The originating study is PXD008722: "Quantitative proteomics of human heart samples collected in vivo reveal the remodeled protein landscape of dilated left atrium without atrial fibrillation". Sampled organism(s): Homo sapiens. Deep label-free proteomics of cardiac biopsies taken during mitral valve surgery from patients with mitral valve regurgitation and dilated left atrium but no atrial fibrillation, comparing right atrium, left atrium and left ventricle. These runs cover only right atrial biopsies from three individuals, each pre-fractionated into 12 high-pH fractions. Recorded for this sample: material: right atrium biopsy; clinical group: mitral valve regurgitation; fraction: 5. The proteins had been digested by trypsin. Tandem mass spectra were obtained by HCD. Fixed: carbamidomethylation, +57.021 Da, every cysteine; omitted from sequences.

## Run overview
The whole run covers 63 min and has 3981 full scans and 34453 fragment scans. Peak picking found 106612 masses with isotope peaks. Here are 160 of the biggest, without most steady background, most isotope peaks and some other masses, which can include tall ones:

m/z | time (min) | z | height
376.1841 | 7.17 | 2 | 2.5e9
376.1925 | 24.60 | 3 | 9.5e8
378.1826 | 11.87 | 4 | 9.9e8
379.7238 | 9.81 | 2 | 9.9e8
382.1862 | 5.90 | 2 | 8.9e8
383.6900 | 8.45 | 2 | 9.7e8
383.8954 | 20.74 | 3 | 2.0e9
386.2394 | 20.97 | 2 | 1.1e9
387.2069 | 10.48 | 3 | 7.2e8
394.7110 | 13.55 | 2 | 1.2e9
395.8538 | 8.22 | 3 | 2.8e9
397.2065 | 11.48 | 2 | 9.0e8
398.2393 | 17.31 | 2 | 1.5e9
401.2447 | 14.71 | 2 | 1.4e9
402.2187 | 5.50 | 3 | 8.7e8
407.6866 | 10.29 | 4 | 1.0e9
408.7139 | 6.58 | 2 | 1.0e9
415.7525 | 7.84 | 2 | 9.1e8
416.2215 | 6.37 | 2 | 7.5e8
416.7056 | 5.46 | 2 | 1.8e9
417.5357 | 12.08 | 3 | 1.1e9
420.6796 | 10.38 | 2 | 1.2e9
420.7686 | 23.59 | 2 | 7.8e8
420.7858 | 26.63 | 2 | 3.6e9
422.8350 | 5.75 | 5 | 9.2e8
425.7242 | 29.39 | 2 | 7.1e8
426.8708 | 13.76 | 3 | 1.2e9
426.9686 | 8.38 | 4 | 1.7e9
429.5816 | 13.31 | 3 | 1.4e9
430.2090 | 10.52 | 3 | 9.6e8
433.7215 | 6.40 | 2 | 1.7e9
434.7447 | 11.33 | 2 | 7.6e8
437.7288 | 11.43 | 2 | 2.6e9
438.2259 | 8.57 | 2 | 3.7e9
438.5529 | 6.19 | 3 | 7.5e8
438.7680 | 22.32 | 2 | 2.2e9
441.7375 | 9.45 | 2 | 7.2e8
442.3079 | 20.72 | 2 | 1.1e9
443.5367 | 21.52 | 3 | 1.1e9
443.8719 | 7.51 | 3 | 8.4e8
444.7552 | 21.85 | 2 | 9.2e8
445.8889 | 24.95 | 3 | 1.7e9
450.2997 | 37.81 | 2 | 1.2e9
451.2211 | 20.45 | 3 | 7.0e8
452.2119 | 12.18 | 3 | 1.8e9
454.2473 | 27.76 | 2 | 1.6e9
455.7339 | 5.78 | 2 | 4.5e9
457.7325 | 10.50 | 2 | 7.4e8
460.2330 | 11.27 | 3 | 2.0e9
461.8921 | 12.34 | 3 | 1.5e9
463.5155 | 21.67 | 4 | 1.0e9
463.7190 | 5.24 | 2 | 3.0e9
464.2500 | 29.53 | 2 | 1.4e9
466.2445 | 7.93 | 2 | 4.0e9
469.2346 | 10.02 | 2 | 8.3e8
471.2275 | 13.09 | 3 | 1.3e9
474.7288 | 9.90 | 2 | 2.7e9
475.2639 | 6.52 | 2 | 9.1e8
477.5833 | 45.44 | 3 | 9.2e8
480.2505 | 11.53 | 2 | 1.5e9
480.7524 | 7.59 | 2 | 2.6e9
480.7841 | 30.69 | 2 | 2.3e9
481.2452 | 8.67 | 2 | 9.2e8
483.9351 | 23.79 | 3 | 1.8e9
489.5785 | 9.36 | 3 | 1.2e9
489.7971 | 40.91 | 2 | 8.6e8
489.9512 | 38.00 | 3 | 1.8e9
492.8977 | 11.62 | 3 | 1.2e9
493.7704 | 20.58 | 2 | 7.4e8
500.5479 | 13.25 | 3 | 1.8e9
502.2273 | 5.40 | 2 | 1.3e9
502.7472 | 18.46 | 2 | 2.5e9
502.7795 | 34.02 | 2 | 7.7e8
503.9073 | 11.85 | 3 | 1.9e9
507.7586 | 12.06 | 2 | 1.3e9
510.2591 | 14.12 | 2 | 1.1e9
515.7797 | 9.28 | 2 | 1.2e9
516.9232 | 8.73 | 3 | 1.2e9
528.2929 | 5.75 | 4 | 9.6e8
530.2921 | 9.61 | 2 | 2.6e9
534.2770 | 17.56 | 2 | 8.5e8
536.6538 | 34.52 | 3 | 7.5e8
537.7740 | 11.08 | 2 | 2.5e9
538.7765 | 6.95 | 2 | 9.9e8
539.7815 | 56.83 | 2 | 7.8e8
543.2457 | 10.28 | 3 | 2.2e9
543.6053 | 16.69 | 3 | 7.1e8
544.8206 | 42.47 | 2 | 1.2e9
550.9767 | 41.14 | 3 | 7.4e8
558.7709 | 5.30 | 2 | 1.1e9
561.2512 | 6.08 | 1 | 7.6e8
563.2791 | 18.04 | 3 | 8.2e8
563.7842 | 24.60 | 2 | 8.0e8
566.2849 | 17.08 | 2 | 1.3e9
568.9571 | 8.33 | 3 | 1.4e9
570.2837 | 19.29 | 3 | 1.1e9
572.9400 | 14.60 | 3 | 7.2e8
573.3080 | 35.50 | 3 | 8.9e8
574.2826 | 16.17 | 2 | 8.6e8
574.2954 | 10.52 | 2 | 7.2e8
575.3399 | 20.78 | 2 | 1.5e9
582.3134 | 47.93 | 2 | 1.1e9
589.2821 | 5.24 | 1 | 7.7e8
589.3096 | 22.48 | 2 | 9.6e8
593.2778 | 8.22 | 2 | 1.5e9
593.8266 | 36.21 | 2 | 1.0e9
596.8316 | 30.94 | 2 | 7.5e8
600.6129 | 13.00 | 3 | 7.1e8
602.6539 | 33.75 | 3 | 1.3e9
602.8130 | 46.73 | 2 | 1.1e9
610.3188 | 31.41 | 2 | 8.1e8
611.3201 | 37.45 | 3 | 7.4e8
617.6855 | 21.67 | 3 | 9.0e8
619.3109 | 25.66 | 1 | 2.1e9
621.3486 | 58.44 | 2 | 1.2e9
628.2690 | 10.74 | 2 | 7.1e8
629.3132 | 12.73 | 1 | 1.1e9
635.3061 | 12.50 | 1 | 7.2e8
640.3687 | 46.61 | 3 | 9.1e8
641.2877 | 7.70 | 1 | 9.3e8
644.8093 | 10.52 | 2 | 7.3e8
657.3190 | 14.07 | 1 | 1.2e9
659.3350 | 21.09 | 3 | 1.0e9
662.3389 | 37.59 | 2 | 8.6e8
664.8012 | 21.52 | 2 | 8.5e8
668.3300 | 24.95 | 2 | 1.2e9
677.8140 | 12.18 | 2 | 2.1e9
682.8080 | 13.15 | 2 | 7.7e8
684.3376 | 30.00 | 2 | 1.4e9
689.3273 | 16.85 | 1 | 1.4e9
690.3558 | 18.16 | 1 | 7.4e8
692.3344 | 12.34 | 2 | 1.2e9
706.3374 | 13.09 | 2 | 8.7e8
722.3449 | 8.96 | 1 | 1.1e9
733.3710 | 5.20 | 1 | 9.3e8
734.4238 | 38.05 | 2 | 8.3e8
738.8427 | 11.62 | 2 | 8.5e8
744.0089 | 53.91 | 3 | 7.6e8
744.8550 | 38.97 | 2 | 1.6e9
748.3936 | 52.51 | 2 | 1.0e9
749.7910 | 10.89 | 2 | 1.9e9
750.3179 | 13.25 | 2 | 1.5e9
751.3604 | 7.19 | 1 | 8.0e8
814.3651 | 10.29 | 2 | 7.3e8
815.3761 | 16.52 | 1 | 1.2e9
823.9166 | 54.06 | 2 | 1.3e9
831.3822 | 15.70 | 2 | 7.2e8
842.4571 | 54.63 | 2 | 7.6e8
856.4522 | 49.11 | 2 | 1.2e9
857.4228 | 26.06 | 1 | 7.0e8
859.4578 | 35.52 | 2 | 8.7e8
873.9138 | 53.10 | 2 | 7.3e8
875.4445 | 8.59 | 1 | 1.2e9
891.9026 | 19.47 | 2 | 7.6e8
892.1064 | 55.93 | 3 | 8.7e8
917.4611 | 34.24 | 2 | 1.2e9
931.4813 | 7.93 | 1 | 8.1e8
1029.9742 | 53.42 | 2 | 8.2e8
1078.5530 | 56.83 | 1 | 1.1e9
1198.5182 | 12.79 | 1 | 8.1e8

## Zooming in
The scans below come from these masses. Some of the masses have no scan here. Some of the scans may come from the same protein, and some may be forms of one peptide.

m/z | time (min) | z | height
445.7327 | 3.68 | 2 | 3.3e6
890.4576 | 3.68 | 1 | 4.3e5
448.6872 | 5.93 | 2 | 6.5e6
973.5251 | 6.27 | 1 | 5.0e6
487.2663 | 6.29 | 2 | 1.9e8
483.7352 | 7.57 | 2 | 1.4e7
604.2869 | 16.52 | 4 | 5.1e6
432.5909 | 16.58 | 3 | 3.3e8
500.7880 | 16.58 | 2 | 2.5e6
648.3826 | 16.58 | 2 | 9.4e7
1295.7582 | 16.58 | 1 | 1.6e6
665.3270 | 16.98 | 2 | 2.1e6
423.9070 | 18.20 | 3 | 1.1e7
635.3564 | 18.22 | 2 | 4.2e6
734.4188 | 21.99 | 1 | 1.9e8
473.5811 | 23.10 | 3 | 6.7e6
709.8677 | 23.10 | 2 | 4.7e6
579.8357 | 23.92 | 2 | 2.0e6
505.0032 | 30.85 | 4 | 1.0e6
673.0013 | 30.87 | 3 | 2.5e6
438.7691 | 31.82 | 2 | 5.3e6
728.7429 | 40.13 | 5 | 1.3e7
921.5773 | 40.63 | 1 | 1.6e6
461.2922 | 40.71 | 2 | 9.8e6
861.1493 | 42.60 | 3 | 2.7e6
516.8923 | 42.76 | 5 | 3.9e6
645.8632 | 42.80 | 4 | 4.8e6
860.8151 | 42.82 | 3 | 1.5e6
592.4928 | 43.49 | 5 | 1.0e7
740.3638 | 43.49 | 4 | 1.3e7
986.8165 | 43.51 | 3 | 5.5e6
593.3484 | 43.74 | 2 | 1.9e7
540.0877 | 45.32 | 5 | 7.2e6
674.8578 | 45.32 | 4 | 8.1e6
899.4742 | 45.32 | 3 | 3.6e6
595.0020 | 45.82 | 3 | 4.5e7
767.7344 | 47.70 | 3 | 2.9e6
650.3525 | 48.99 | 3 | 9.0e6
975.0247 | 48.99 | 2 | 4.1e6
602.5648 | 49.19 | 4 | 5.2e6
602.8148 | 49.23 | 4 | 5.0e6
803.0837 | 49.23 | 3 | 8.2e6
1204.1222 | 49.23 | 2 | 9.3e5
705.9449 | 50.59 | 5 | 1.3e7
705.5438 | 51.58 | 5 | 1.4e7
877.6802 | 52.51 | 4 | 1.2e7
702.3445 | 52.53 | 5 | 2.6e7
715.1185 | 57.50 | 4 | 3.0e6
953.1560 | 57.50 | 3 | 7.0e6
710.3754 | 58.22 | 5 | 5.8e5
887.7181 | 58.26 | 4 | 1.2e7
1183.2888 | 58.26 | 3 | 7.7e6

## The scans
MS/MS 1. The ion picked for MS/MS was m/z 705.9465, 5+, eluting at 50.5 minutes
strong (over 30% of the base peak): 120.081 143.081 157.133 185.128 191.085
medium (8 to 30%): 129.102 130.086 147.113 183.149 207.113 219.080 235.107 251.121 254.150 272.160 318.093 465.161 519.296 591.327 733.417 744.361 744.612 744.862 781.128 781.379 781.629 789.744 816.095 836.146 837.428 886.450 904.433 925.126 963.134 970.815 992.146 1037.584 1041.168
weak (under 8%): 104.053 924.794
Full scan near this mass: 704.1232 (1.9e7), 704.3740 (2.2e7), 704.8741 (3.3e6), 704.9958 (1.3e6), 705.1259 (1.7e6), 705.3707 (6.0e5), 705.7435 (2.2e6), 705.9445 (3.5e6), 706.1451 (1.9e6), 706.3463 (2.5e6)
First choice: ALSMFSDDFGSFM(+15.99)RPHSEPLAFPARPGGAGNIK isolated at M+2 (more likely than not); ALSM(+15.99)FSDDFGSFMRPHSEPLAFPARPGGAGNIK isolated at M+2 (less likely)
Same sequence; the site is what is uncertain.
From: Heat shock protein beta-7 (HSPB7, Q9UBY9), if the peptide is right
What each peak is for the leading candidate: 104.053 M immonium | 120.081 F immonium | 129.102 y1-H2O | 130.086 y1-NH3 | 147.113 y1 | 157.133 a2 | 185.128 b2 | 191.085 internal SM-CO | 207.113 internal FS-CO | 219.080 internal SM | 235.107 internal FS | 254.150 b3-H2O | 272.160 b3 | 318.093 internal SDD | 465.161 internal FSDD | 519.296 y11^2+ | 733.417 y15^2+ | 837.428 y24^3+ | 886.450 y25^3+ | 924.794 y26^3+ | 925.126 y26^3+ iso1 | 963.134 y27^3+ | 992.146 y28^3+ | 1037.584 y11 | 1041.168 y29^3+

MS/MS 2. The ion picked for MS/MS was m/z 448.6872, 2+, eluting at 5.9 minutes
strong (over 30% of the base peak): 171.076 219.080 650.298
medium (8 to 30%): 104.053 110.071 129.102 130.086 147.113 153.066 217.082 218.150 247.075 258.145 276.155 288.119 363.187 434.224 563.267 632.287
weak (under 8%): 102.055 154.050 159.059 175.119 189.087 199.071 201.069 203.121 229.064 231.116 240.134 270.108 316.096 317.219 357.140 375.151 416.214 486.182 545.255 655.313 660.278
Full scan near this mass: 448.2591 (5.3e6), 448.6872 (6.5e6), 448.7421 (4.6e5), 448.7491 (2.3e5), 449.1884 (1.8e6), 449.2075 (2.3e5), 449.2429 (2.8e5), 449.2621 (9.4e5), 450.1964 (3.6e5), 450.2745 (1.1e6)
First choice: DMSEASEK (almost certain)
From: A-kinase anchor protein 12 (AKAP12, Q02952)
What each peak is: 102.055 E immonium | 104.053 M immonium | 129.102 y1-H2O | 130.086 y1-NH3 | 147.113 y1 | 189.087 internal SE-CO | 199.071 internal SE-H2O | 217.082 internal SE | 219.080 a2 | 229.064 b2-H2O | 247.075 b2 | 258.145 y2-H2O | 270.108 internal SEA-H2O | 276.155 y2 | 288.119 internal SEA | 316.096 b3-H2O | 363.187 y3 | 375.151 internal SEAS | 416.214 y4-H2O | 434.224 y4 | 545.255 y5-H2O | 563.267 y5 | 632.287 y6-H2O | 650.298 y6

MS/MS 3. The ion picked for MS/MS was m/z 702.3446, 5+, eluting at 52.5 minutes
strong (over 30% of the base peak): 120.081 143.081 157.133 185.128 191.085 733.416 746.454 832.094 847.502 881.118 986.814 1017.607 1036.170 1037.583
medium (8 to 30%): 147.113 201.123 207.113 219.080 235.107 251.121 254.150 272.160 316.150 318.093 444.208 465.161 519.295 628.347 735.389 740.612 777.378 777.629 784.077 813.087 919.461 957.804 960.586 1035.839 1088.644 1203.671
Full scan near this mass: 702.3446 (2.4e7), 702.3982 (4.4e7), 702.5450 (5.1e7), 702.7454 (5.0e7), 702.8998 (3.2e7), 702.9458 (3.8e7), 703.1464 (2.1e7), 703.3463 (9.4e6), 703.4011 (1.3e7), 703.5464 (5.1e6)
First choice: ALSMFSDDFGSFMRPHSEPLAFPARPGGAGNIK (highly likely)
From: Heat shock protein beta-7 (HSPB7, Q9UBY9)
What each peak is: 120.081 F immonium | 147.113 y1 | 157.133 a2 | 185.128 b2 | 191.085 internal SM-CO | 201.123 internal LS | 207.113 internal FS-CO | 219.080 internal SM | 235.107 internal FS | 254.150 b3-H2O | 272.160 b3 | 318.093 internal SDD | 465.161 internal FSDD | 519.295 y11^2+ | 628.347 y13^2+ | 733.416 y15^2+ | 784.077 y22^3+ | 813.087 y23^3+ | 832.094 y24^3+ | 881.118 y25^3+ | 919.461 y26^3+ | 957.804 y27^3+ | 986.814 y28^3+ | 1035.839 y29^3+ | 1036.170 y29^3+ iso1 | 1037.583 y11

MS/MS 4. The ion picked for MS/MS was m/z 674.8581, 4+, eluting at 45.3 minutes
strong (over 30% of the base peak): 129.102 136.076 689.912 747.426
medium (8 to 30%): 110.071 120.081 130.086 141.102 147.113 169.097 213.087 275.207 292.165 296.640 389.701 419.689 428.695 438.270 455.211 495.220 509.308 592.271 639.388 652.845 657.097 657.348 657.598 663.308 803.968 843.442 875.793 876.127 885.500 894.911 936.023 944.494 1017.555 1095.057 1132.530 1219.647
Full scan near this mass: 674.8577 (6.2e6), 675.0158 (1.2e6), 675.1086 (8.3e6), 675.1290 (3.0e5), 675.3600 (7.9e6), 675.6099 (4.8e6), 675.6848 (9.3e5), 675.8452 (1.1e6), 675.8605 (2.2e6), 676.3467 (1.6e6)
First choice: APDELHYTYLDTFGRPVIVAYKK (almost certain)
From: Dolichyl-diphosphooligosaccharide--protein glycosyltransferase subunit 1 (RPN1, P04843)
What each peak is: 110.071 H immonium | 120.081 F immonium | 129.102 y1-H2O | 130.086 y1-NH3 | 136.076 Y immonium | 141.102 a2 | 147.113 y1 | 169.097 b2 | 213.087 internal PD | 275.207 y2 | 292.165 internal YK | 438.270 y3 | 455.211 b8-H2O^2+ | 495.220 internal DELH | 509.308 y4 | 592.271 internal PDELH | 639.388 y11^2+ | 657.097 y22^4+ | 657.348 y22^4+ iso1 | 657.598 y22^4+ iso2 | 663.308 b6 | 689.912 y12^2+ | 747.426 y13^2+ | 803.968 y14^2+ | 843.442 y21^3+ | 875.793 y22^3+ | 876.127 y22^3+ iso1 | 885.500 y15^2+ | 936.023 y16^2+ | 1017.555 y17^2+

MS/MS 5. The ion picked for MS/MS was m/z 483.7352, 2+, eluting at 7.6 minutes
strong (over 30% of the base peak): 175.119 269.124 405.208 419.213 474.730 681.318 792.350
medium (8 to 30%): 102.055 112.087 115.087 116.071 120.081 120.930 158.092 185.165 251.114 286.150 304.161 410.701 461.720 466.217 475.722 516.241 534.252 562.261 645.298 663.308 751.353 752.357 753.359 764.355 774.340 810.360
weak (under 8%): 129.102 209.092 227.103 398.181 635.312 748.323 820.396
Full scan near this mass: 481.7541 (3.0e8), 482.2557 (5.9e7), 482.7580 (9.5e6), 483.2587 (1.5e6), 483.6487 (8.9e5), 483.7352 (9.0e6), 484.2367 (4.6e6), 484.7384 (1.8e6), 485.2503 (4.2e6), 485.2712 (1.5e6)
First choice: ERFETER (almost certain)
From: Isoform 4 of LIM domain-binding protein 3 (LDB3, O75112-4)
What each peak is: 102.055 a1 | 112.087 R-NH3 immonium | 120.081 F immonium | 158.092 y1-NH3 | 175.119 y1 | 269.124 b2-NH3 | 286.150 b2 | 304.161 y2 | 405.208 y3 | 410.701 y6-NH3^2+ | 419.213 y6^2+ | 474.730 precursor-H2O^2+ | 516.241 y4-H2O | 534.252 y4 | 562.261 b4 | 635.312 a5 | 645.298 b5-H2O | 663.308 b5 | 681.318 y5 | 764.355 a6 | 774.340 b6-H2O | 792.350 b6 | 820.396 y6-NH3

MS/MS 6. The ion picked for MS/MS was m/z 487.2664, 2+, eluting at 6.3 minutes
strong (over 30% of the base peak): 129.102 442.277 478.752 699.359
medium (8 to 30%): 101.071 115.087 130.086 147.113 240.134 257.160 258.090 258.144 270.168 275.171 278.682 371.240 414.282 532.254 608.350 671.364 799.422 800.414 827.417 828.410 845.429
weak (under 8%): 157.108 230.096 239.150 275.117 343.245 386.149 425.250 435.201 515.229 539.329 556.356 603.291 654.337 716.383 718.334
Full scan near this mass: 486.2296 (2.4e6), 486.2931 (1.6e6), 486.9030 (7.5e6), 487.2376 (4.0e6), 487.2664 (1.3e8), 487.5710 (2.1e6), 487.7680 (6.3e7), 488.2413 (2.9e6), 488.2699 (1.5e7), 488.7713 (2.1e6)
First choice: RTIAPCQK (almost certain)
From: Stress-70 protein, mitochondrial (HSPA9, P38646)
What each peak is: 101.071 Q immonium | 129.102 y1-H2O | 130.086 y1-NH3 | 147.113 y1 | 230.096 internal PC-CO | 257.160 y2-H2O | 258.090 internal PC | 258.144 y2-NH3 | 270.168 b5^2+ | 275.171 y2 | 343.245 a3 | 371.240 b3 | 386.149 internal PCQ | 414.282 a4 | 425.250 b4-NH3 | 435.201 y3 | 442.277 b4 | 478.752 precursor-NH3^2+ | 515.229 y4-NH3 | 532.254 y4 | 539.329 b5 | 603.291 y5 | 671.364 a6 | 699.359 b6 | 799.422 a7 | 827.417 b7

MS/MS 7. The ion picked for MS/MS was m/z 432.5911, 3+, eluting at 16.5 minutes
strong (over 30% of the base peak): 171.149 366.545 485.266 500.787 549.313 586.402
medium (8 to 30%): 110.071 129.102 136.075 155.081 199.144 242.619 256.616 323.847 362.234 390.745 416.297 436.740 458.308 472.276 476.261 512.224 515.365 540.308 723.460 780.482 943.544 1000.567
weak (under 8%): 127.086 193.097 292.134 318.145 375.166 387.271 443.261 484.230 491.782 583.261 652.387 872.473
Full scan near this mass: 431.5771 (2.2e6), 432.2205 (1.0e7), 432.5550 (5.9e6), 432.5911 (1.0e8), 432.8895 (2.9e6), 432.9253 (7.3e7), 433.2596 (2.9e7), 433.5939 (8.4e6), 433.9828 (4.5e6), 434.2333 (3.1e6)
First choice: VVPGYGHAVLRK (almost certain)
From: Citrate synthase, mitochondrial (CS, O75390)
What each peak is: 110.071 H immonium | 127.086 internal PG-CO | 129.102 y1-H2O | 136.075 Y immonium | 155.081 internal PG | 171.149 a2 | 199.144 b2 | 318.145 internal PGY | 362.234 y6^2+ | 366.545 y10^3+ | 375.166 internal PGYG | 390.745 y7^2+ | 416.297 y3 | 472.276 y8^2+ | 500.787 y9^2+ | 512.224 internal PGYGH | 515.365 y4 | 549.313 y10^2+ | 583.261 internal PGYGHA | 586.402 y5 | 723.460 y6 | 780.482 y7 | 943.544 y8 | 1000.567 y9

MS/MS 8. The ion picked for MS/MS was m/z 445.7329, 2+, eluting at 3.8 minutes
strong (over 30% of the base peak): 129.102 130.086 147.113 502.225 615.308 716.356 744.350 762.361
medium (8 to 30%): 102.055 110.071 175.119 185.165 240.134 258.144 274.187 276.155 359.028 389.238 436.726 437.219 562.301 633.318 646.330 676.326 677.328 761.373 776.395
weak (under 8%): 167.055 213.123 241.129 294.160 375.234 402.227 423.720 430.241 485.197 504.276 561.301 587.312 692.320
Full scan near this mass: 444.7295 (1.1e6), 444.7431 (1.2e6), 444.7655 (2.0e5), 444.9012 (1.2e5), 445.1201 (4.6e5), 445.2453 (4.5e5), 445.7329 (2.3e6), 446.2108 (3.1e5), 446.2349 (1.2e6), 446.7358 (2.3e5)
First choice: KEEELSR (almost certain)
From: Periplakin (PPL, O60437) (or a close relative)
What each peak is: 102.055 E immonium | 175.119 y1 | 240.134 b2-H2O | 258.144 b2 | 375.234 y3 | 436.726 precursor-H2O^2+ | 437.219 precursor-NH3^2+ | 504.276 y4 | 615.308 y5-H2O | 633.318 y5 | 744.350 y6-H2O | 762.361 y6

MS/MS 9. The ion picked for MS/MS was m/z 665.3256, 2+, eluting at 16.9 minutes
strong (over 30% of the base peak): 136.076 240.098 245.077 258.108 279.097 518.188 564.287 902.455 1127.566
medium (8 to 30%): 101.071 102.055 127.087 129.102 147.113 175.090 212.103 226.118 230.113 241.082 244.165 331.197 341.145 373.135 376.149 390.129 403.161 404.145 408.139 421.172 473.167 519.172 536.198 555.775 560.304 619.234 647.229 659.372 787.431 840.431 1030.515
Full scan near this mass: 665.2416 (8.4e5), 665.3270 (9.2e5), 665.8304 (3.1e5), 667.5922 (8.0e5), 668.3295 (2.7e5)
First choice: AMPQDQVTQSPK (almost certain)
From: Isoform 6 of Titin (TTN, Q8WZ42-6)
What each peak is: 101.071 Q immonium | 129.102 y1-H2O | 147.113 y1 | 175.090 a2 | 244.165 y2 | 331.197 y3 | 341.145 internal PQD | 555.775 y10-NH3^2+ | 560.304 y5 | 564.287 y10^2+ | 659.372 y6 | 787.431 y7 | 902.455 y8 | 1030.515 y9 | 1127.566 y10

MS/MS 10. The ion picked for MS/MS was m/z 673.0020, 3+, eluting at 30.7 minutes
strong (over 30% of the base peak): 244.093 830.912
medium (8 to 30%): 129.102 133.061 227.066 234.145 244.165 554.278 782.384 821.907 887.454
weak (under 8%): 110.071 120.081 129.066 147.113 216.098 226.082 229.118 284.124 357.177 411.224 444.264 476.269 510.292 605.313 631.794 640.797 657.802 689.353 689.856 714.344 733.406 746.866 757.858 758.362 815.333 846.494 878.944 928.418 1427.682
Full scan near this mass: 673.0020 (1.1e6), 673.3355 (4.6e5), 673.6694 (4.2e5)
First choice: DQLPADECNKLKEEISK (almost certain)
From: Stress-70 protein, mitochondrial (HSPA9, P38646)
What each peak is: 129.102 y1-H2O | 147.113 y1 | 216.098 a2 | 226.082 b2-H2O | 227.066 b2-NH3 | 234.145 y2 | 244.093 b2 | 284.124 internal PAD | 357.177 b3 | 476.269 y4 | 554.278 y14^3+ | 605.313 y5 | 689.353 y11^2+ | 689.856 y11^2+ iso1 | 733.406 y6 | 746.866 y12^2+ | 782.384 y13^2+ | 821.907 y14-H2O^2+ | 830.912 y14^2+ | 846.494 y7 | 878.944 y15-NH3^2+ | 887.454 y15^2+

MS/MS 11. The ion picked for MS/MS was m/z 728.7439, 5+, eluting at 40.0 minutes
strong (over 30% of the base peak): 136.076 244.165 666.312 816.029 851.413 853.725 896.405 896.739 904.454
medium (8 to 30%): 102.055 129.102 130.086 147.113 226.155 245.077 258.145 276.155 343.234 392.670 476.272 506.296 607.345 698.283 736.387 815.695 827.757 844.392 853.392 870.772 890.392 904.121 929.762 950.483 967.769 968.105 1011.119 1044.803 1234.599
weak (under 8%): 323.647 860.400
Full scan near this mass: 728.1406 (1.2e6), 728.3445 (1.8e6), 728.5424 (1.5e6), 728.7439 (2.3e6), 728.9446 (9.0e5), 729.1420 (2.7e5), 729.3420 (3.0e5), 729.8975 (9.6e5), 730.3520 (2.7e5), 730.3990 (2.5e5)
First choice: no reliable match

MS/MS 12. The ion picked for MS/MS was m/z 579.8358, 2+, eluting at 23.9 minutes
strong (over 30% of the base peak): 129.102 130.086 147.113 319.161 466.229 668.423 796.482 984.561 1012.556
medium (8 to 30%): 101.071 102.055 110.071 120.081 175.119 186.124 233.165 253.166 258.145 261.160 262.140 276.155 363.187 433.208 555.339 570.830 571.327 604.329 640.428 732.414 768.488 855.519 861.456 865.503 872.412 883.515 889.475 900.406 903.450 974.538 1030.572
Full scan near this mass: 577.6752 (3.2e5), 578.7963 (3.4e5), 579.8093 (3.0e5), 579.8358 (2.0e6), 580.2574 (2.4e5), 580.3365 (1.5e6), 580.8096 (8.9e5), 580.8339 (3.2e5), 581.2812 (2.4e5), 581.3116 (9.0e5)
First choice: IRVWLQSEK (almost certain)
From: Endoplasmic reticulum aminopeptidase 1 (ERAP1, Q9NZ08)
What each peak is: 101.071 Q immonium | 102.055 E immonium | 129.102 y1-H2O | 130.086 y1-NH3 | 147.113 y1 | 253.166 b2-NH3 | 258.145 y2-H2O | 276.155 y2 | 363.187 y3 | 555.339 b4 | 570.830 precursor-H2O^2+ | 571.327 precursor-NH3^2+ | 604.329 y5 | 640.428 a5 | 668.423 b5 | 768.488 a6 | 796.482 b6 | 855.519 a7 | 865.503 b7-H2O | 883.515 b7 | 889.475 y7 | 984.561 a8 | 1012.556 b8

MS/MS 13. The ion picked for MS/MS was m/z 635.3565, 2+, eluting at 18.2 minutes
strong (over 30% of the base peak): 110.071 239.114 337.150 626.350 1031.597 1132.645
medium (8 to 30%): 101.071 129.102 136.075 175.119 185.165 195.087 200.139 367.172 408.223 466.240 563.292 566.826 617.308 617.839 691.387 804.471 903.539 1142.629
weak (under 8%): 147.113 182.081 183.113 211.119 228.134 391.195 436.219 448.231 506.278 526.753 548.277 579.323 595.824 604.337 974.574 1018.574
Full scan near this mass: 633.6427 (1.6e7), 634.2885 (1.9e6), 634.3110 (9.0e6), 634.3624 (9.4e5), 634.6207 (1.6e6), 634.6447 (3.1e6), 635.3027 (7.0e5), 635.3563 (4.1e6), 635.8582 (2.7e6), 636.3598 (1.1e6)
First choice: HTGAVLKGPFSR (almost certain)
From: Dolichyl-diphosphooligosaccharide--protein glycosyltransferase subunit 1 (RPN1, P04843)
What each peak is: 110.071 H immonium | 175.119 y1 | 211.119 a2 | 228.134 internal GAV | 239.114 b2 | 367.172 b4 | 448.231 b5-H2O | 466.240 b5 | 563.292 y5 | 566.826 y11^2+ | 579.323 b6 | 626.350 precursor-H2O^2+ | 691.387 y6 | 804.471 y7 | 903.539 y8 | 974.574 y9 | 1031.597 y10 | 1132.645 y11

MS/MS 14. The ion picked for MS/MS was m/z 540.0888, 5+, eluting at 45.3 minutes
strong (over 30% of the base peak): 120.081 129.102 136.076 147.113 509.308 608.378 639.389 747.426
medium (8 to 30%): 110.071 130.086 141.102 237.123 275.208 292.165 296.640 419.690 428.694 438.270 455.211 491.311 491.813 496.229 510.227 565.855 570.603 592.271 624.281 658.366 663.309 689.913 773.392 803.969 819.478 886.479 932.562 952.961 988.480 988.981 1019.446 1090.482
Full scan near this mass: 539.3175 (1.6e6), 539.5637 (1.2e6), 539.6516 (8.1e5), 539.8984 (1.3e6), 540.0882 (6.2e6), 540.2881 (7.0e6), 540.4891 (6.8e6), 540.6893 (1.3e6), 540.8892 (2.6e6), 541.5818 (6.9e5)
The same neutral mass as scan 4, in a different charge state and at about the same time. The peaks in common include that scan's y1, y2, y3, y4, y11^2+, y12^2+, y13^2+ and y14^2+.
First choice: APDELHYTYLDTFGRPVIVAYKK (almost certain)
From: Dolichyl-diphosphooligosaccharide--protein glycosyltransferase subunit 1 (RPN1, P04843)
What each peak is: 110.071 H immonium | 120.081 F immonium | 129.102 y1-H2O | 130.086 y1-NH3 | 136.076 Y immonium | 141.102 a2 | 147.113 y1 | 275.208 y2 | 292.165 internal YK | 438.270 y3 | 455.211 b8-H2O^2+ | 509.308 y4 | 565.855 y10^2+ | 592.271 internal PDELH | 608.378 y5 | 639.389 y11^2+ | 663.309 b6 | 689.913 y12^2+ | 747.426 y13^2+ | 803.969 y14^2+ | 988.480 b17^2+ | 988.981 b17^2+ iso1 | 1090.482 b9

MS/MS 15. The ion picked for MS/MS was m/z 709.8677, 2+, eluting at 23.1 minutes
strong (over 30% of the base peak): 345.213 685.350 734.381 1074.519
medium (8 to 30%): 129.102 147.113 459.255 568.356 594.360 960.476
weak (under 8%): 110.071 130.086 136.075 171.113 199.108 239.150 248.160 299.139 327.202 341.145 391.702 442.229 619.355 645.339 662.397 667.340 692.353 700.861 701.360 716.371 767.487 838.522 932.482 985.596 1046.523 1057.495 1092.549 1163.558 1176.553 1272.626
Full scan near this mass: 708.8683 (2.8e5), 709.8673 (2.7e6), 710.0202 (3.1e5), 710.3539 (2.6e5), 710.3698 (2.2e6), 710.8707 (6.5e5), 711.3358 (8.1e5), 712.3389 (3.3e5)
First choice: VRYSLDPENPTK (almost certain)
From: Large ribosomal subunit protein uL22 (RPL17, P18621)
What each peak is: 129.102 y1-H2O | 130.086 y1-NH3 | 136.075 Y immonium | 147.113 y1 | 171.113 internal PT-CO | 199.108 internal PT | 239.150 b2-NH3 | 248.160 y2 | 327.202 y3-H2O | 341.145 internal PEN | 345.213 y3 | 442.229 y4-NH3 | 459.255 y4 | 619.355 b5 | 667.340 y6-H2O | 685.350 y6 | 700.861 precursor-H2O^2+ | 701.360 precursor-NH3^2+ | 716.371 b6-H2O | 734.381 b6 | 932.482 a8 | 960.476 b8 | 1046.523 a9 | 1057.495 b9-NH3 | 1074.519 b9 | 1163.558 y10 | 1272.626 b11

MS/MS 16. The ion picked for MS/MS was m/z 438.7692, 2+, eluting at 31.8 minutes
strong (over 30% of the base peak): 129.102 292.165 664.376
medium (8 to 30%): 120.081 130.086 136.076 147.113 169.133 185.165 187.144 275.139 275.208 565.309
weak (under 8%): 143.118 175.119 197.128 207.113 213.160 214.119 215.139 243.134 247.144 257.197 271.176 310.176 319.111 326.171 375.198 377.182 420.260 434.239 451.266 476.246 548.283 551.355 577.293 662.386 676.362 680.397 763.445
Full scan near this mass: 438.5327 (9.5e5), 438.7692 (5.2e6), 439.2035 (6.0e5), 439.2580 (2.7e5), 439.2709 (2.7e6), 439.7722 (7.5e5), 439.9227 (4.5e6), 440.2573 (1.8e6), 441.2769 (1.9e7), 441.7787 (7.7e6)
First choice: LVVNYLR (highly likely)
From: Protein cordon-bleu (COBL, O75128)
What each peak is: 136.076 Y immonium | 175.119 y1 | 185.165 a2 | 213.160 b2 | 271.176 y2-NH3 | 377.182 internal VNY | 434.239 y3-NH3 | 451.266 y3 | 548.283 y4-NH3 | 565.309 y4 | 664.376 y5 | 763.445 y6

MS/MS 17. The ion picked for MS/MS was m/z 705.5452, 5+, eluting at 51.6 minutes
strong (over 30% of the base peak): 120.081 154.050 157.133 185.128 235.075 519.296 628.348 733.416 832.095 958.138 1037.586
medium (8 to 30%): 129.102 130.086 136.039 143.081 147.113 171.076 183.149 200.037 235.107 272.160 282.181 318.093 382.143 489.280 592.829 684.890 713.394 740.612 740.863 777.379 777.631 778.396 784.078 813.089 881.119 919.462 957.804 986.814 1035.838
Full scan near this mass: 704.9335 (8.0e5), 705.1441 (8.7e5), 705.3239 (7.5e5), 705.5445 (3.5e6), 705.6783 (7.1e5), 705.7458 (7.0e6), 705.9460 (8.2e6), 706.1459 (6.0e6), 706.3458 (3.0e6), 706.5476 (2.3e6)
First choice: ALSMFSDDFGSFM(+15.99)RPHSEPLAFPARPGGAGNIK (about even); ALSM(+15.99)FSDDFGSFMRPHSEPLAFPARPGGAGNIK (about even)
Same sequence; the site is what is uncertain.
From: Heat shock protein beta-7 (HSPB7, Q9UBY9)
What each peak is for the leading candidate: 120.081 F immonium | 129.102 y1-H2O | 130.086 y1-NH3 | 147.113 y1 | 157.133 a2 | 185.128 b2 | 235.107 internal FS | 272.160 b3 | 282.181 internal PLA | 318.093 internal SDD | 382.143 internal SFM(+15.99) | 489.280 y15^3+ | 519.296 y11^2+ | 592.829 y12^2+ | 628.348 y13^2+ | 684.890 y14^2+ | 713.394 y8 | 733.416 y15^2+ | 1037.586 y11

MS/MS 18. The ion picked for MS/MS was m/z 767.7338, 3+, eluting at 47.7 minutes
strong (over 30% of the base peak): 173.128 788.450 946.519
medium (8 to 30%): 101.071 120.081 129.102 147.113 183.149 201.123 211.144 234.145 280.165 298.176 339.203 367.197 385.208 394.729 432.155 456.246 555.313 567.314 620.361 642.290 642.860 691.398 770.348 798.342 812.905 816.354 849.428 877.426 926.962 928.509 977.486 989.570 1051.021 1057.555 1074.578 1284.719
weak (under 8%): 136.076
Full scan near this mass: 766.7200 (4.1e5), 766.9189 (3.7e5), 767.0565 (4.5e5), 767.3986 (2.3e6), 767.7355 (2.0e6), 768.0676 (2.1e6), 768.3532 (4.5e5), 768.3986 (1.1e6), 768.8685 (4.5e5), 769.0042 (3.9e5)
First choice: ISPLSSPCSSPLQGTPASSLVSK isolated at M+1 (highly likely)
From: cGMP-inhibited 3',5'-cyclic phosphodiesterase 3A (PDE3A, Q14432)
What each peak is: 101.071 Q immonium | 129.102 y1-H2O | 147.113 y1 | 173.128 a2 | 183.149 internal PL-CO | 201.123 b2 | 211.144 internal PL | 234.145 y2 | 280.165 b3-H2O | 298.176 b3 | 339.203 internal PLQ | 385.208 internal SPLS | 394.729 y8^2+ | 432.155 internal SSPC | 456.246 internal PASSL | 555.313 internal PASSLV | 567.314 b6-H2O | 620.361 y6 | 642.290 internal PLSSPC | 642.860 y13^2+ | 691.398 y7 | 788.450 y8 | 849.428 y17-H2O^2+ | 928.509 y10-H2O | 946.519 y10 | 1057.555 y11-NH3 | 1074.578 y11 | 1284.719 y13

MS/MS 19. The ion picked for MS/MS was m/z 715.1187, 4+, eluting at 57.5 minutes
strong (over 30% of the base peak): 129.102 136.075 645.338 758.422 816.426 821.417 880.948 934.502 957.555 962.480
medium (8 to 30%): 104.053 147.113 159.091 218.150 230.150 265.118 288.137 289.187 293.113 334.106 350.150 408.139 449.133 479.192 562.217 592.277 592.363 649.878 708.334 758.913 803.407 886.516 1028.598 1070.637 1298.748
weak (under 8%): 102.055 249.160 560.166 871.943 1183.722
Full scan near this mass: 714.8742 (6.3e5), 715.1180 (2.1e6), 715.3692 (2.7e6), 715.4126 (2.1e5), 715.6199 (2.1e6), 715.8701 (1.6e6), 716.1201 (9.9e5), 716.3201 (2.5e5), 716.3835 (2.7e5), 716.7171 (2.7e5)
First choice: TKYWELIYEDSMDLIAKLPCVAAK (almost certain)
From: Citrate synthase, mitochondrial (CS, O75390)
What each peak is: 102.055 E immonium | 104.053 M immonium | 129.102 y1-H2O | 136.075 Y immonium | 147.113 y1 | 159.091 W immonium | 218.150 y2 | 230.150 b2 | 265.118 internal YE-CO | 289.187 y3 | 293.113 internal YE | 334.106 internal DSM | 350.150 internal YW | 408.139 internal YED | 449.133 internal DSMD | 479.192 internal YWE | 592.277 internal YWEL | 592.363 y11^2+ | 645.338 y6 | 649.878 y12^2+ | 708.334 b5 | 758.422 y7 | 758.913 y14^2+ | 803.407 b6-H2O | 816.426 y15^2+ | 821.417 b6 | 871.943 y16-H2O^2+ | 880.948 y16^2+ | 886.516 y8 | 934.502 b7 | 957.555 y9 | 962.480 y17^2+ | 1070.637 y10 | 1183.722 y11 | 1298.748 y12

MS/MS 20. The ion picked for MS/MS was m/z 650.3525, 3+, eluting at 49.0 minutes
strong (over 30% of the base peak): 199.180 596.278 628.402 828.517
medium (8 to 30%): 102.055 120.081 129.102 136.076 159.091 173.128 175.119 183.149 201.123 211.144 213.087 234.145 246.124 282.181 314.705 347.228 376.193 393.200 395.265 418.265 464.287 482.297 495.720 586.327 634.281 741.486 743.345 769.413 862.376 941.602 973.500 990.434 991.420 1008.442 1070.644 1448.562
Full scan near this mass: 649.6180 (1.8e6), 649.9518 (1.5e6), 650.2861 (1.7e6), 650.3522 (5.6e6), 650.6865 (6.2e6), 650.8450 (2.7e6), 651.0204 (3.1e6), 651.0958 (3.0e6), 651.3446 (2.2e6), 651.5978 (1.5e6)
First choice: QSYKGSPMEISLPIALSK (highly likely)
From: Leukotriene A-4 hydrolase (LTA4H, P09960)
What each peak is: 102.055 E immonium | 129.102 y1-H2O | 136.076 Y immonium | 183.149 internal LP-CO | 201.123 y4-NH3^2+ | 211.144 internal LP | 234.145 y2 | 282.181 internal PIA | 314.705 y6^2+ | 347.228 y3 | 395.265 internal LPIA | 418.265 y4 | 482.297 internal PIALS | 495.720 b9-H2O^2+ | 628.402 y6 | 634.281 b6-NH3 | 741.486 y7 | 828.517 y8 | 862.376 b8-NH3 | 941.602 y9 | 990.434 b9-H2O | 991.420 b9-NH3 | 1008.442 b9 | 1070.644 y10

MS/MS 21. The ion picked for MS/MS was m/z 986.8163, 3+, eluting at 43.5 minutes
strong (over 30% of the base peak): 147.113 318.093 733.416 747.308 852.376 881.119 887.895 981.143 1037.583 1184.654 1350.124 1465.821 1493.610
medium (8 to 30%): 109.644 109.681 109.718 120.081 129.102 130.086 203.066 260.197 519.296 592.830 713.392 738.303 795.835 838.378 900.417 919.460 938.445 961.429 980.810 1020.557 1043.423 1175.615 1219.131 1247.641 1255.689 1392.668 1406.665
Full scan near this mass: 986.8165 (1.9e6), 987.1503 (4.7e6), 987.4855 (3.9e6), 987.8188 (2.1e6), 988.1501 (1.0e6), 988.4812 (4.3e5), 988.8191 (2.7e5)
Relative to scan 3, this peptide measures about 549.26 Da lighter. Shared peaks include that scan's y1, y11, y11^2+, y15^2+, y25^3+ and y26^3+.
First choice: SDDFGSFMRPHSEPLAFPARPGGAGNIK (almost certain)
From: Heat shock protein beta-7 (HSPB7, Q9UBY9)
What each peak is: 120.081 F immonium | 129.102 y1-H2O | 130.086 y1-NH3 | 147.113 y1 | 203.066 b2 | 260.197 y2 | 318.093 b3 | 519.296 y11^2+ | 592.830 y12^2+ | 713.392 y8 | 733.416 y15^2+ | 738.303 b13-H2O^2+ | 747.308 b13^2+ | 795.835 b14^2+ | 852.376 b15^2+ | 881.119 y25^3+ | 887.895 b16^2+ | 919.460 y26^3+ | 961.429 b17^2+ | 980.810 precursor-H2O^3+ | 981.143 precursor-NH3^3+ | 1020.557 y11-NH3 | 1037.583 y11 | 1043.423 b9 | 1175.615 y22^2+ | 1184.654 y12 | 1219.131 y23^2+ | 1247.641 y24^2+ | 1255.689 y13 | 1350.124 b26^2+ | 1406.665 b27^2+ | 1465.821 y15 | 1493.610 b13

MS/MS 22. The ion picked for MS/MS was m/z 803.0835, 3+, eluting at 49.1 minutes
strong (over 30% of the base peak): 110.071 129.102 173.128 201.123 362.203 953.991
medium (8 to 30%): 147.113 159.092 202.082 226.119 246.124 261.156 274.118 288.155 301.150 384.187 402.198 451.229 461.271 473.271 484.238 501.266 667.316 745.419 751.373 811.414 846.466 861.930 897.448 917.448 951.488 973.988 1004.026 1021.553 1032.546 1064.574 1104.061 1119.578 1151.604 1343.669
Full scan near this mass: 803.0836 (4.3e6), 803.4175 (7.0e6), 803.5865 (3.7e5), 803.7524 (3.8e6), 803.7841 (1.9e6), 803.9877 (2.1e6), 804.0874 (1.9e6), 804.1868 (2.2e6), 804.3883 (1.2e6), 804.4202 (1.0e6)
First choice: SLSNVIAHEISHSWTGNLVTNK (almost certain)
From: Leukotriene A-4 hydrolase (LTA4H, P09960)
What each peak is: 110.071 H immonium | 129.102 y1-H2O | 147.113 y1 | 159.092 W immonium | 173.128 a2 | 201.123 b2 | 202.082 internal SN | 246.124 internal SW-CO | 261.156 y2 | 274.118 internal SW | 288.155 b3 | 301.150 internal SNV | 362.203 y3 | 384.187 b4-H2O | 402.198 b4 | 451.229 internal IAHE | 461.271 y4 | 473.271 a5 | 484.238 b5-NH3 | 501.266 b5 | 745.419 y7 | 846.466 y8 | 861.930 y15^2+ | 897.448 y16^2+ | 917.448 b17^2+ | 951.488 b9 | 953.991 y17^2+ | 973.988 b18^2+ | 1032.546 y9 | 1064.574 b10 | 1104.061 y20^2+ | 1119.578 y10 | 1151.604 b11 | 1343.669 y12

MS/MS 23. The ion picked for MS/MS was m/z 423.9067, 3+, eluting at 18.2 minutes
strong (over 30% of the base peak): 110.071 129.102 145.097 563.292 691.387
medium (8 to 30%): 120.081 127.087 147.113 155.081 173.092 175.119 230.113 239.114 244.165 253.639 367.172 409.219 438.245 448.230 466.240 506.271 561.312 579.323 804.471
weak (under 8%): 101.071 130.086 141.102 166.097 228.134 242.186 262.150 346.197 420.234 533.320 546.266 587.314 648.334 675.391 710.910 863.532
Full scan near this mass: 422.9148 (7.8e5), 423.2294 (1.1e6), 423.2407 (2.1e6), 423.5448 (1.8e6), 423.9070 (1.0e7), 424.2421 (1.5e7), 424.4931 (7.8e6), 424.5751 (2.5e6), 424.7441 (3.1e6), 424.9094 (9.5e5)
The same neutral mass as scan 13, at another charge and at about the same time. Recurring here: that scan's b2, b4, b5, b6, y1, y5, y6 and y7.
First choice: HTGAVLKGPFSR (almost certain)
From: Dolichyl-diphosphooligosaccharide--protein glycosyltransferase subunit 1 (RPN1, P04843)
What each peak is: 110.071 H immonium | 120.081 F immonium | 127.087 internal GP-CO | 155.081 internal GP | 175.119 y1 | 228.134 internal GAV | 230.113 internal TGA | 239.114 b2 | 242.186 internal LK | 253.639 y4^2+ | 262.150 y2 | 346.197 y6^2+ | 367.172 b4 | 409.219 y3 | 438.245 a5 | 448.230 b5-H2O | 466.240 b5 | 506.271 y4 | 546.266 y5-NH3 | 561.312 b6-H2O | 563.292 y5 | 579.323 b6 | 691.387 y6 | 804.471 y7

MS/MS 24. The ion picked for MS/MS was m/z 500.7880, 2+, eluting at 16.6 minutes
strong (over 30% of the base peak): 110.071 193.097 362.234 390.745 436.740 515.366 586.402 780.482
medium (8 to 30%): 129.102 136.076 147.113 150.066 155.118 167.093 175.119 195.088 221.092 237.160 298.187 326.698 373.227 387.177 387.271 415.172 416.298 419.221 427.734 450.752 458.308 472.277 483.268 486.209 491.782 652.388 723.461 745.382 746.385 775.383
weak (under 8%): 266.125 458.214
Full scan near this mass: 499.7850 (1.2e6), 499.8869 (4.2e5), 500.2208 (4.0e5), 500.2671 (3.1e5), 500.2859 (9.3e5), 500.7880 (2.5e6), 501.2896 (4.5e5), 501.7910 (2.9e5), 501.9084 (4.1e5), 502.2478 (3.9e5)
Against scan 7, the neutral mass is about 295.19 Da lighter. The two peak together, so the shorter may have broken off the longer in the ion source. The peaks in common include scan 7's y3, y4, y5, y6, y6^2+, y7, y7^2+ and y8^2+.
First choice: GYGHAVLRK (almost certain)
From: Citrate synthase, mitochondrial (CS, O75390)
What each peak is: 110.071 H immonium | 129.102 y1-H2O | 136.076 Y immonium | 147.113 y1 | 167.093 internal GH-CO | 193.097 a2 | 195.088 internal GH | 221.092 b2 | 266.125 internal GHA | 362.234 y6^2+ | 387.177 a4 | 390.745 y7^2+ | 415.172 b4 | 416.298 y3 | 419.221 b8-NH3^2+ | 427.734 b8^2+ | 458.214 a5 | 472.277 y8^2+ | 486.209 b5 | 491.782 precursor-H2O^2+ | 515.366 y4 | 586.402 y5 | 723.461 y6 | 780.482 y7

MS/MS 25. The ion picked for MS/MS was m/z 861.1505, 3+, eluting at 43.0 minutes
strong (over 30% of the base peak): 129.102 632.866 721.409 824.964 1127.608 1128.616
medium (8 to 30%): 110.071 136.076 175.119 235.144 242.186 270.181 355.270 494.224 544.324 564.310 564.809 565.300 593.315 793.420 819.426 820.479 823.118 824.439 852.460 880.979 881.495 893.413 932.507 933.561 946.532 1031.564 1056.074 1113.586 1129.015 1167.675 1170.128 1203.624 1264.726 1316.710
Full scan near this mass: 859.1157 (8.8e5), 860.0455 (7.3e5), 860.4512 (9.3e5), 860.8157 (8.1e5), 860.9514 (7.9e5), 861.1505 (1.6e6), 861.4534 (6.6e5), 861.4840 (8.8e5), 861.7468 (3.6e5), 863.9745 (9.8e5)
First choice: IKLDGYELPSSLPPHLVPPSHRK isolated at M+1 (almost certain)
From: EH domain-containing protein 4 (EHD4, Q9H223)
What each peak is: 110.071 H immonium | 129.102 y1-H2O | 136.076 Y immonium | 242.186 b2 | 355.270 b3 | 544.324 internal PPHLV | 593.315 b11-H2O^2+ | 632.866 y11^2+ | 721.409 y6 | 819.426 b7 | 820.479 y7 | 823.118 y22^3+ | 824.439 b15^2+ | 824.964 y15^2+ | 880.979 b16^2+ | 932.507 b8 | 933.561 y8 | 1056.074 y19^2+ | 1113.586 y20^2+ | 1167.675 y10 | 1170.128 y21^2+ | 1203.624 b11 | 1264.726 y11 | 1316.710 b12

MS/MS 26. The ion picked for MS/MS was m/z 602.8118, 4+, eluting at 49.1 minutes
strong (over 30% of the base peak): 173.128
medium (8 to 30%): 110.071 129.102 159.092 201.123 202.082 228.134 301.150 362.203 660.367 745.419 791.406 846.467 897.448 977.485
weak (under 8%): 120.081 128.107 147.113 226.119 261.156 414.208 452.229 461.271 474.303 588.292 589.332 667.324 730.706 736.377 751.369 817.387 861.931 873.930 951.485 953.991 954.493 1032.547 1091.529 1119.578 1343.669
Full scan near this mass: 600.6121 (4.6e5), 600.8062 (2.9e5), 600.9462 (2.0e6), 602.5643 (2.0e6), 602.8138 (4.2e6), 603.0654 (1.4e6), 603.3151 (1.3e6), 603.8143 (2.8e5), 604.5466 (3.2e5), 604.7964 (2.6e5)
Compared with scan 22, this peptide measures about 0.99 Da heavier. The peaks in common include scan 22's y7, y8, y9, y10, y12, y15^2+, y16^2+ and y17^2+.
First choice: SLSN(+0.98)VIAHEISHSWTGNLVTNK (more likely than not); SLSNVIAHEISHSWTGNLVTNK isolated at M+1 (less likely)
The extra dalton could be deamidation or an isotope peak.
From: Leukotriene A-4 hydrolase (LTA4H, P09960)
What each peak is for the leading candidate: 110.071 H immonium | 129.102 y1-H2O | 147.113 y1 | 159.092 W immonium | 173.128 a2 | 201.123 b2 | 228.134 internal NL | 261.156 y2 | 362.203 y3 | 461.271 y4 | 745.419 y7 | 846.467 y8 | 861.931 y15^2+ | 897.448 y16^2+ | 953.991 y17^2+ | 954.493 y17^2+ iso1 | 1032.547 y9 | 1119.578 y10 | 1343.669 y12

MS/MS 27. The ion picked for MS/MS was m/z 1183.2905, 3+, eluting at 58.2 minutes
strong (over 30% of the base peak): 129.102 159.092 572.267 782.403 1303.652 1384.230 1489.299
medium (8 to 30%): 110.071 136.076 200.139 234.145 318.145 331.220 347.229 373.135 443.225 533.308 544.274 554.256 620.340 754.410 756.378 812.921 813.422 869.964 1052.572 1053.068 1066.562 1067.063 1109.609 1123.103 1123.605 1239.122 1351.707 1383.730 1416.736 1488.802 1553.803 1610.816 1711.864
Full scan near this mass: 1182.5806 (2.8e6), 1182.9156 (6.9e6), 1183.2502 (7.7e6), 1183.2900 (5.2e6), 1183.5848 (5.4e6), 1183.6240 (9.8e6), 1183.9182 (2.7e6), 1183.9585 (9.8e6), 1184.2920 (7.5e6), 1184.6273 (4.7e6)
First choice: AKGGEEPLPEGLFWLLVTGHIPTEEQVSWLSK (highly likely)
From: Citrate synthase, mitochondrial (CS, O75390)
What each peak is: 110.071 H immonium | 129.102 y1-H2O | 159.092 W immonium | 200.139 b2 | 234.145 y2 | 347.229 y3 | 373.135 internal GGEE | 443.225 b5 | 533.308 y4 | 544.274 y9-H2O^2+ | 554.256 b6-H2O | 572.267 b6 | 620.340 y5 | 754.410 a8 | 756.378 b14^2+ | 782.403 b8 | 812.921 b15^2+ | 813.422 b15^2+ iso1 | 1066.562 b20^2+ | 1067.063 b20^2+ iso1 | 1123.103 b21^2+ | 1123.605 b21^2+ iso1 | 1303.652 y11 | 1383.730 y24^2+ | 1384.230 y24^2+ iso1 | 1416.736 y12 | 1488.802 y26^2+ | 1553.803 y13 | 1610.816 y14 | 1711.864 y15

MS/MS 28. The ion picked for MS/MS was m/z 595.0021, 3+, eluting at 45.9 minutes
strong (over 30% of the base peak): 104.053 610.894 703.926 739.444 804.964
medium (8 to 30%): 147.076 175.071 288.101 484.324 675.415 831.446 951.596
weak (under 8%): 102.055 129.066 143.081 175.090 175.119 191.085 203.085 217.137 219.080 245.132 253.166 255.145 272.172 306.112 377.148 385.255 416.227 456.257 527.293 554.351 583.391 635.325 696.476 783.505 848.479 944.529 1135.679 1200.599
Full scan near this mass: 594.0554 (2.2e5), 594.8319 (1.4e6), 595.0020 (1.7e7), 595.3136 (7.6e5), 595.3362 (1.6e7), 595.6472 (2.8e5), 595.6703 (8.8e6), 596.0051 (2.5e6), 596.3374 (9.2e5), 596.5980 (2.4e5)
First choice: no confident match

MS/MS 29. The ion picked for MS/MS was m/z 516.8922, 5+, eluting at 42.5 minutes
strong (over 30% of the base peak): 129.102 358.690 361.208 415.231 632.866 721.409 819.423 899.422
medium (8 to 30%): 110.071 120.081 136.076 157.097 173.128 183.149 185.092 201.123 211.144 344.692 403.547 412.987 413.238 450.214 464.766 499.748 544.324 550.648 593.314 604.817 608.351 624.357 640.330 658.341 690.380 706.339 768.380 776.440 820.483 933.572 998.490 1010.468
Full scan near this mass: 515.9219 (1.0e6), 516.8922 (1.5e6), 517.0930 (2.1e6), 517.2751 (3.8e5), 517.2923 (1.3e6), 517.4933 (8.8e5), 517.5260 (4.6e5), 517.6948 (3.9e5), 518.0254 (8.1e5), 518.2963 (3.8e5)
First choice: IKLDGYELPSSLPPHLVPPSHRK (highly likely)
From: EH domain-containing protein 4 (EHD4, Q9H223)
What each peak is: 110.071 H immonium | 129.102 y1-H2O | 136.076 Y immonium | 157.097 internal PS-CO | 173.128 internal SL-CO | 183.149 internal LP-CO | 185.092 internal PS | 201.123 internal SL | 211.144 internal LP | 361.208 y6^2+ | 544.324 internal PPHLV | 593.314 b11-H2O^2+ | 624.357 y5 | 632.866 y11^2+ | 690.380 b6 | 721.409 y6 | 776.440 y14^2+ | 819.423 b7 | 820.483 y7

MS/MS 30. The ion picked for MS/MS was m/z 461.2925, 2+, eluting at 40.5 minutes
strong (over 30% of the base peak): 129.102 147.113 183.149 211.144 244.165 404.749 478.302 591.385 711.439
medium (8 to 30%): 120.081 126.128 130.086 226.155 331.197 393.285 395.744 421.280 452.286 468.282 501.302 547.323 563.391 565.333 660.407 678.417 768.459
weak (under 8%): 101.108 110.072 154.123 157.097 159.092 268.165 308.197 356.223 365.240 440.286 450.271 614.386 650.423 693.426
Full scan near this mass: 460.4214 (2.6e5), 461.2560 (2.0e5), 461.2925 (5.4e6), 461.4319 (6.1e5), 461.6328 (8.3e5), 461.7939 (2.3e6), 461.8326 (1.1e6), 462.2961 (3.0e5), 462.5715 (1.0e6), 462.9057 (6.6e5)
First choice: LPPIQ(+0.98)KPK (almost certain)
From: Myotubularin-related protein 5 (SBF1, O95248) (or a close relative)
What each peak is: 101.108 K immonium | 129.102 y1-H2O | 130.086 y1-NH3 | 147.113 y1 | 183.149 a2 | 211.144 b2 | 226.155 y2-H2O | 244.165 y2 | 308.197 b3 | 331.197 b6-NH3^2+ | 356.223 y6^2+ | 393.285 a4 | 404.749 y7^2+ | 421.280 b4 | 452.286 precursor-H2O^2+ | 468.282 internal PIQ(+0.98)K | 501.302 y4 | 565.333 internal PPIQ(+0.98)K | 614.386 y5 | 650.423 a6 | 660.407 b6-H2O | 678.417 b6 | 711.439 y6

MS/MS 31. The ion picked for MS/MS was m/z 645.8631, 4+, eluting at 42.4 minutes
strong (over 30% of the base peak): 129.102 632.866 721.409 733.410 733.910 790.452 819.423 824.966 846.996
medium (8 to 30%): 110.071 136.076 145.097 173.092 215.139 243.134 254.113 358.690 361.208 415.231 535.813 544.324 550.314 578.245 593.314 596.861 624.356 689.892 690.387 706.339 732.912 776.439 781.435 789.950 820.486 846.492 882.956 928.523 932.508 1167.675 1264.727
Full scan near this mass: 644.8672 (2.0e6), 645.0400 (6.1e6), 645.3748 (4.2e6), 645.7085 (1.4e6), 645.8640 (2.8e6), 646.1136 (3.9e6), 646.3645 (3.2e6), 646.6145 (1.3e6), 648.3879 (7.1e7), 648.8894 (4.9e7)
Same neutral mass as scan 29, at another charge and at about the same time. The peaks in common include that scan's b6, b7, y5, y6, y6^2+, y11^2+ and y14^2+.
First choice: IKLDGYELPSSLPPHLVPPSHRK (almost certain)
From: EH domain-containing protein 4 (EHD4, Q9H223)
What each peak is: 110.071 H immonium | 129.102 y1-H2O | 136.076 Y immonium | 215.139 internal EL-CO | 243.134 internal EL | 361.208 y6^2+ | 535.813 y9^2+ | 544.324 internal PPHLV | 550.314 y15^3+ | 593.314 b11-H2O^2+ | 624.356 y5 | 632.866 y11^2+ | 690.387 b6 | 721.409 y6 | 776.439 y14^2+ | 819.423 b7 | 824.966 y15^2+ | 932.508 b8 | 1167.675 y10 | 1264.727 y11

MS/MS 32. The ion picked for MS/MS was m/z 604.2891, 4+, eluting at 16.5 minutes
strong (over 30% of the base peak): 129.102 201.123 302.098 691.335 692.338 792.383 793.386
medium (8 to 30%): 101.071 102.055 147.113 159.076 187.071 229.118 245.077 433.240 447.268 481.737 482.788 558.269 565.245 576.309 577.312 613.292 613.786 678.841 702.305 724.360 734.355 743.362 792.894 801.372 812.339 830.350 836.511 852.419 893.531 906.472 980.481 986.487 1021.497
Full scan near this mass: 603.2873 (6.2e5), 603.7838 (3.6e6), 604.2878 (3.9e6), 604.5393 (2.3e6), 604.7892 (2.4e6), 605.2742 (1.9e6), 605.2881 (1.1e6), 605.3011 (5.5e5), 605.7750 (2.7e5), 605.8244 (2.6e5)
First choice: EKEDAQEVELQEGKVHSESDK (highly likely)
From: A-kinase anchor protein 12 (AKAP12, Q02952)
What each peak is: 101.071 Q immonium | 102.055 a1 | 129.102 y1-H2O | 147.113 y1 | 558.269 y10^2+ | 565.245 y5 | 613.292 y11-H2O^2+ | 613.786 y11-NH3^2+ | 678.841 y12^2+ | 702.305 y6 | 734.355 y13-H2O^2+ | 743.362 y13^2+ | 792.894 y14^2+ | 801.372 y7 | 812.339 b7-H2O | 830.350 b7 | 986.487 y9

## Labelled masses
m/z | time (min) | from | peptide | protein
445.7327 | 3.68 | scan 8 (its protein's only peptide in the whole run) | KEEELSR | PPL (or a close relative) (rests on one peptide)
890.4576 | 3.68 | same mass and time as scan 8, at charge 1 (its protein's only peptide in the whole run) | KEEELSR | PPL (or a close relative) (rests on one peptide)
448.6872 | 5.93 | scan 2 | DMSEASEK | AKAP12
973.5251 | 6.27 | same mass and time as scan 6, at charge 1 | RTIAPCQK | HSPA9
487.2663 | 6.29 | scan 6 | RTIAPCQK | HSPA9
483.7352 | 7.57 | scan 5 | ERFETER | LDB3
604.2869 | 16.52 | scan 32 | EKEDAQEVELQEGKVHSESDK | AKAP12
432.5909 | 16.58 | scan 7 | VVPGYGHAVLRK | CS
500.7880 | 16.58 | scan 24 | GYGHAVLRK | CS
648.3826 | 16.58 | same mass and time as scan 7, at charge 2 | VVPGYGHAVLRK | CS
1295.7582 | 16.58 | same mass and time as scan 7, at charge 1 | VVPGYGHAVLRK | CS
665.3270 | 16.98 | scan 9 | AMPQDQVTQSPK | TTN
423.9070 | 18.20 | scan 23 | HTGAVLKGPFSR | RPN1
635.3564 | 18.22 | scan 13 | HTGAVLKGPFSR | RPN1
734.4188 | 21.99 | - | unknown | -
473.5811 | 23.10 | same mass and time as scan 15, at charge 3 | VRYSLDPENPTK | RPL17
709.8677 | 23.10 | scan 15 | VRYSLDPENPTK | RPL17
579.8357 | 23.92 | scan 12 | IRVWLQSEK | ERAP1
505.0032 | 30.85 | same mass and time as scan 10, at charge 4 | DQLPADECNKLKEEISK | HSPA9
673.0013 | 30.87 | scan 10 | DQLPADECNKLKEEISK | HSPA9
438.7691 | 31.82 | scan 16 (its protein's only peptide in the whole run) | LVVNYLR | COBL (rests on one peptide)
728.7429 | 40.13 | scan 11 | unknown | -
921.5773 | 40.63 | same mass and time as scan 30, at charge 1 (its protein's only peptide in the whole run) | LPPIQ(+0.98)KPK | SBF1 (or a close relative) (rests on one peptide)
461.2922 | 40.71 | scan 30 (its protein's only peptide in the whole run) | LPPIQ(+0.98)KPK | SBF1 (or a close relative) (rests on one peptide)
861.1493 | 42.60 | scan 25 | IKLDGYELPSSLPPHLVPPSHRK isolated at M+1 | EHD4
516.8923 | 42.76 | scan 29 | IKLDGYELPSSLPPHLVPPSHRK | EHD4
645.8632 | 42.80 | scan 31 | IKLDGYELPSSLPPHLVPPSHRK | EHD4
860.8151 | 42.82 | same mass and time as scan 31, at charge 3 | IKLDGYELPSSLPPHLVPPSHRK | EHD4
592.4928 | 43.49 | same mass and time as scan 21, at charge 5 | SDDFGSFMRPHSEPLAFPARPGGAGNIK | HSPB7
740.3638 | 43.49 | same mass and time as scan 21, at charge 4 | SDDFGSFMRPHSEPLAFPARPGGAGNIK | HSPB7
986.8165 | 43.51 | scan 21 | SDDFGSFMRPHSEPLAFPARPGGAGNIK | HSPB7
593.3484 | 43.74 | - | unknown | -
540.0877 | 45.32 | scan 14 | APDELHYTYLDTFGRPVIVAYKK | RPN1
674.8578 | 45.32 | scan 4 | APDELHYTYLDTFGRPVIVAYKK | RPN1
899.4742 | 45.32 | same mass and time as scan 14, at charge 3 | APDELHYTYLDTFGRPVIVAYKK | RPN1
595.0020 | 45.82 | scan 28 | unknown | -
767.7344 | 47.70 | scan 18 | ISPLSSPCSSPLQGTPASSLVSK isolated at M+1 | PDE3A
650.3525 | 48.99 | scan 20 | QSYKGSPMEISLPIALSK | LTA4H
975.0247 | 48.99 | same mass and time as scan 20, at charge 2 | QSYKGSPMEISLPIALSK | LTA4H
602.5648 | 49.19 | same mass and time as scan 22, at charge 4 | SLSNVIAHEISHSWTGNLVTNK | LTA4H
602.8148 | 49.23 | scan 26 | SLSN(+0.98)VIAHEISHSWTGNLVTNK (uncertain) | LTA4H
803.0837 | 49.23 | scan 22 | SLSNVIAHEISHSWTGNLVTNK | LTA4H
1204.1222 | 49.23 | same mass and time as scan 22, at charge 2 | SLSNVIAHEISHSWTGNLVTNK | LTA4H
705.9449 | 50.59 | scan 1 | ALSMFSDDFGSFM(+15.99)RPHSEPLAFPARPGGAGNIK isolated at M+2 (uncertain) | HSPB7, if the peptide is right
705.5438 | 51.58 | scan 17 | ALSMFSDDFGSFM(+15.99)RPHSEPLAFPARPGGAGNIK (site uncertain) | HSPB7
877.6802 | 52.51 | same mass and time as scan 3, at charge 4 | ALSMFSDDFGSFMRPHSEPLAFPARPGGAGNIK | HSPB7
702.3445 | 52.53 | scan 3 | ALSMFSDDFGSFMRPHSEPLAFPARPGGAGNIK | HSPB7
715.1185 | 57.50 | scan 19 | TKYWELIYEDSMDLIAKLPCVAAK | CS
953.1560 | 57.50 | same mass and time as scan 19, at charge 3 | TKYWELIYEDSMDLIAKLPCVAAK | CS
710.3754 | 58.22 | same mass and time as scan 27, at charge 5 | AKGGEEPLPEGLFWLLVTGHIPTEEQVSWLSK | CS
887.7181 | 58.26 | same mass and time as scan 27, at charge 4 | AKGGEEPLPEGLFWLLVTGHIPTEEQVSWLSK | CS
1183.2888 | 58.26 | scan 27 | AKGGEEPLPEGLFWLLVTGHIPTEEQVSWLSK | CS

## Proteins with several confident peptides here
- Scans 2 and 32: 2 peptides of A-kinase anchor protein 12 (AKAP12, Q02952). These scans cover residues 1633-1640 and 1737-1757 of its 1782 residues.
- Scans 3, 17 and 21: 2 peptides of Heat shock protein beta-7 (HSPB7, Q9UBY9). These scans cover residues 44-76 of its 170 residues. Scan 1 may belong here too.
- Scans 4, 13, 14 and 23: 2 peptides of Dolichyl-diphosphooligosaccharide--protein glycosyltransferase subunit 1 (RPN1, P04843). These scans cover residues 252-263 and 392-414 of its 607 residues.
- Scans 6 and 10: 2 peptides of Stress-70 protein, mitochondrial (HSPA9, P38646). These scans cover residues 361-368 and 601-617 of its 679 residues.
- Scans 7, 19, 24 and 27: 4 peptides of Citrate synthase, mitochondrial (CS, O75390). These scans cover residues 108-139, 192-215 and 341-352 of its 466 residues.
- Scans 20, 22 and 26: 2 peptides of Leukotriene A-4 hydrolase (LTA4H, P09960). These scans cover residues 80-97 and 289-310 of its 611 residues.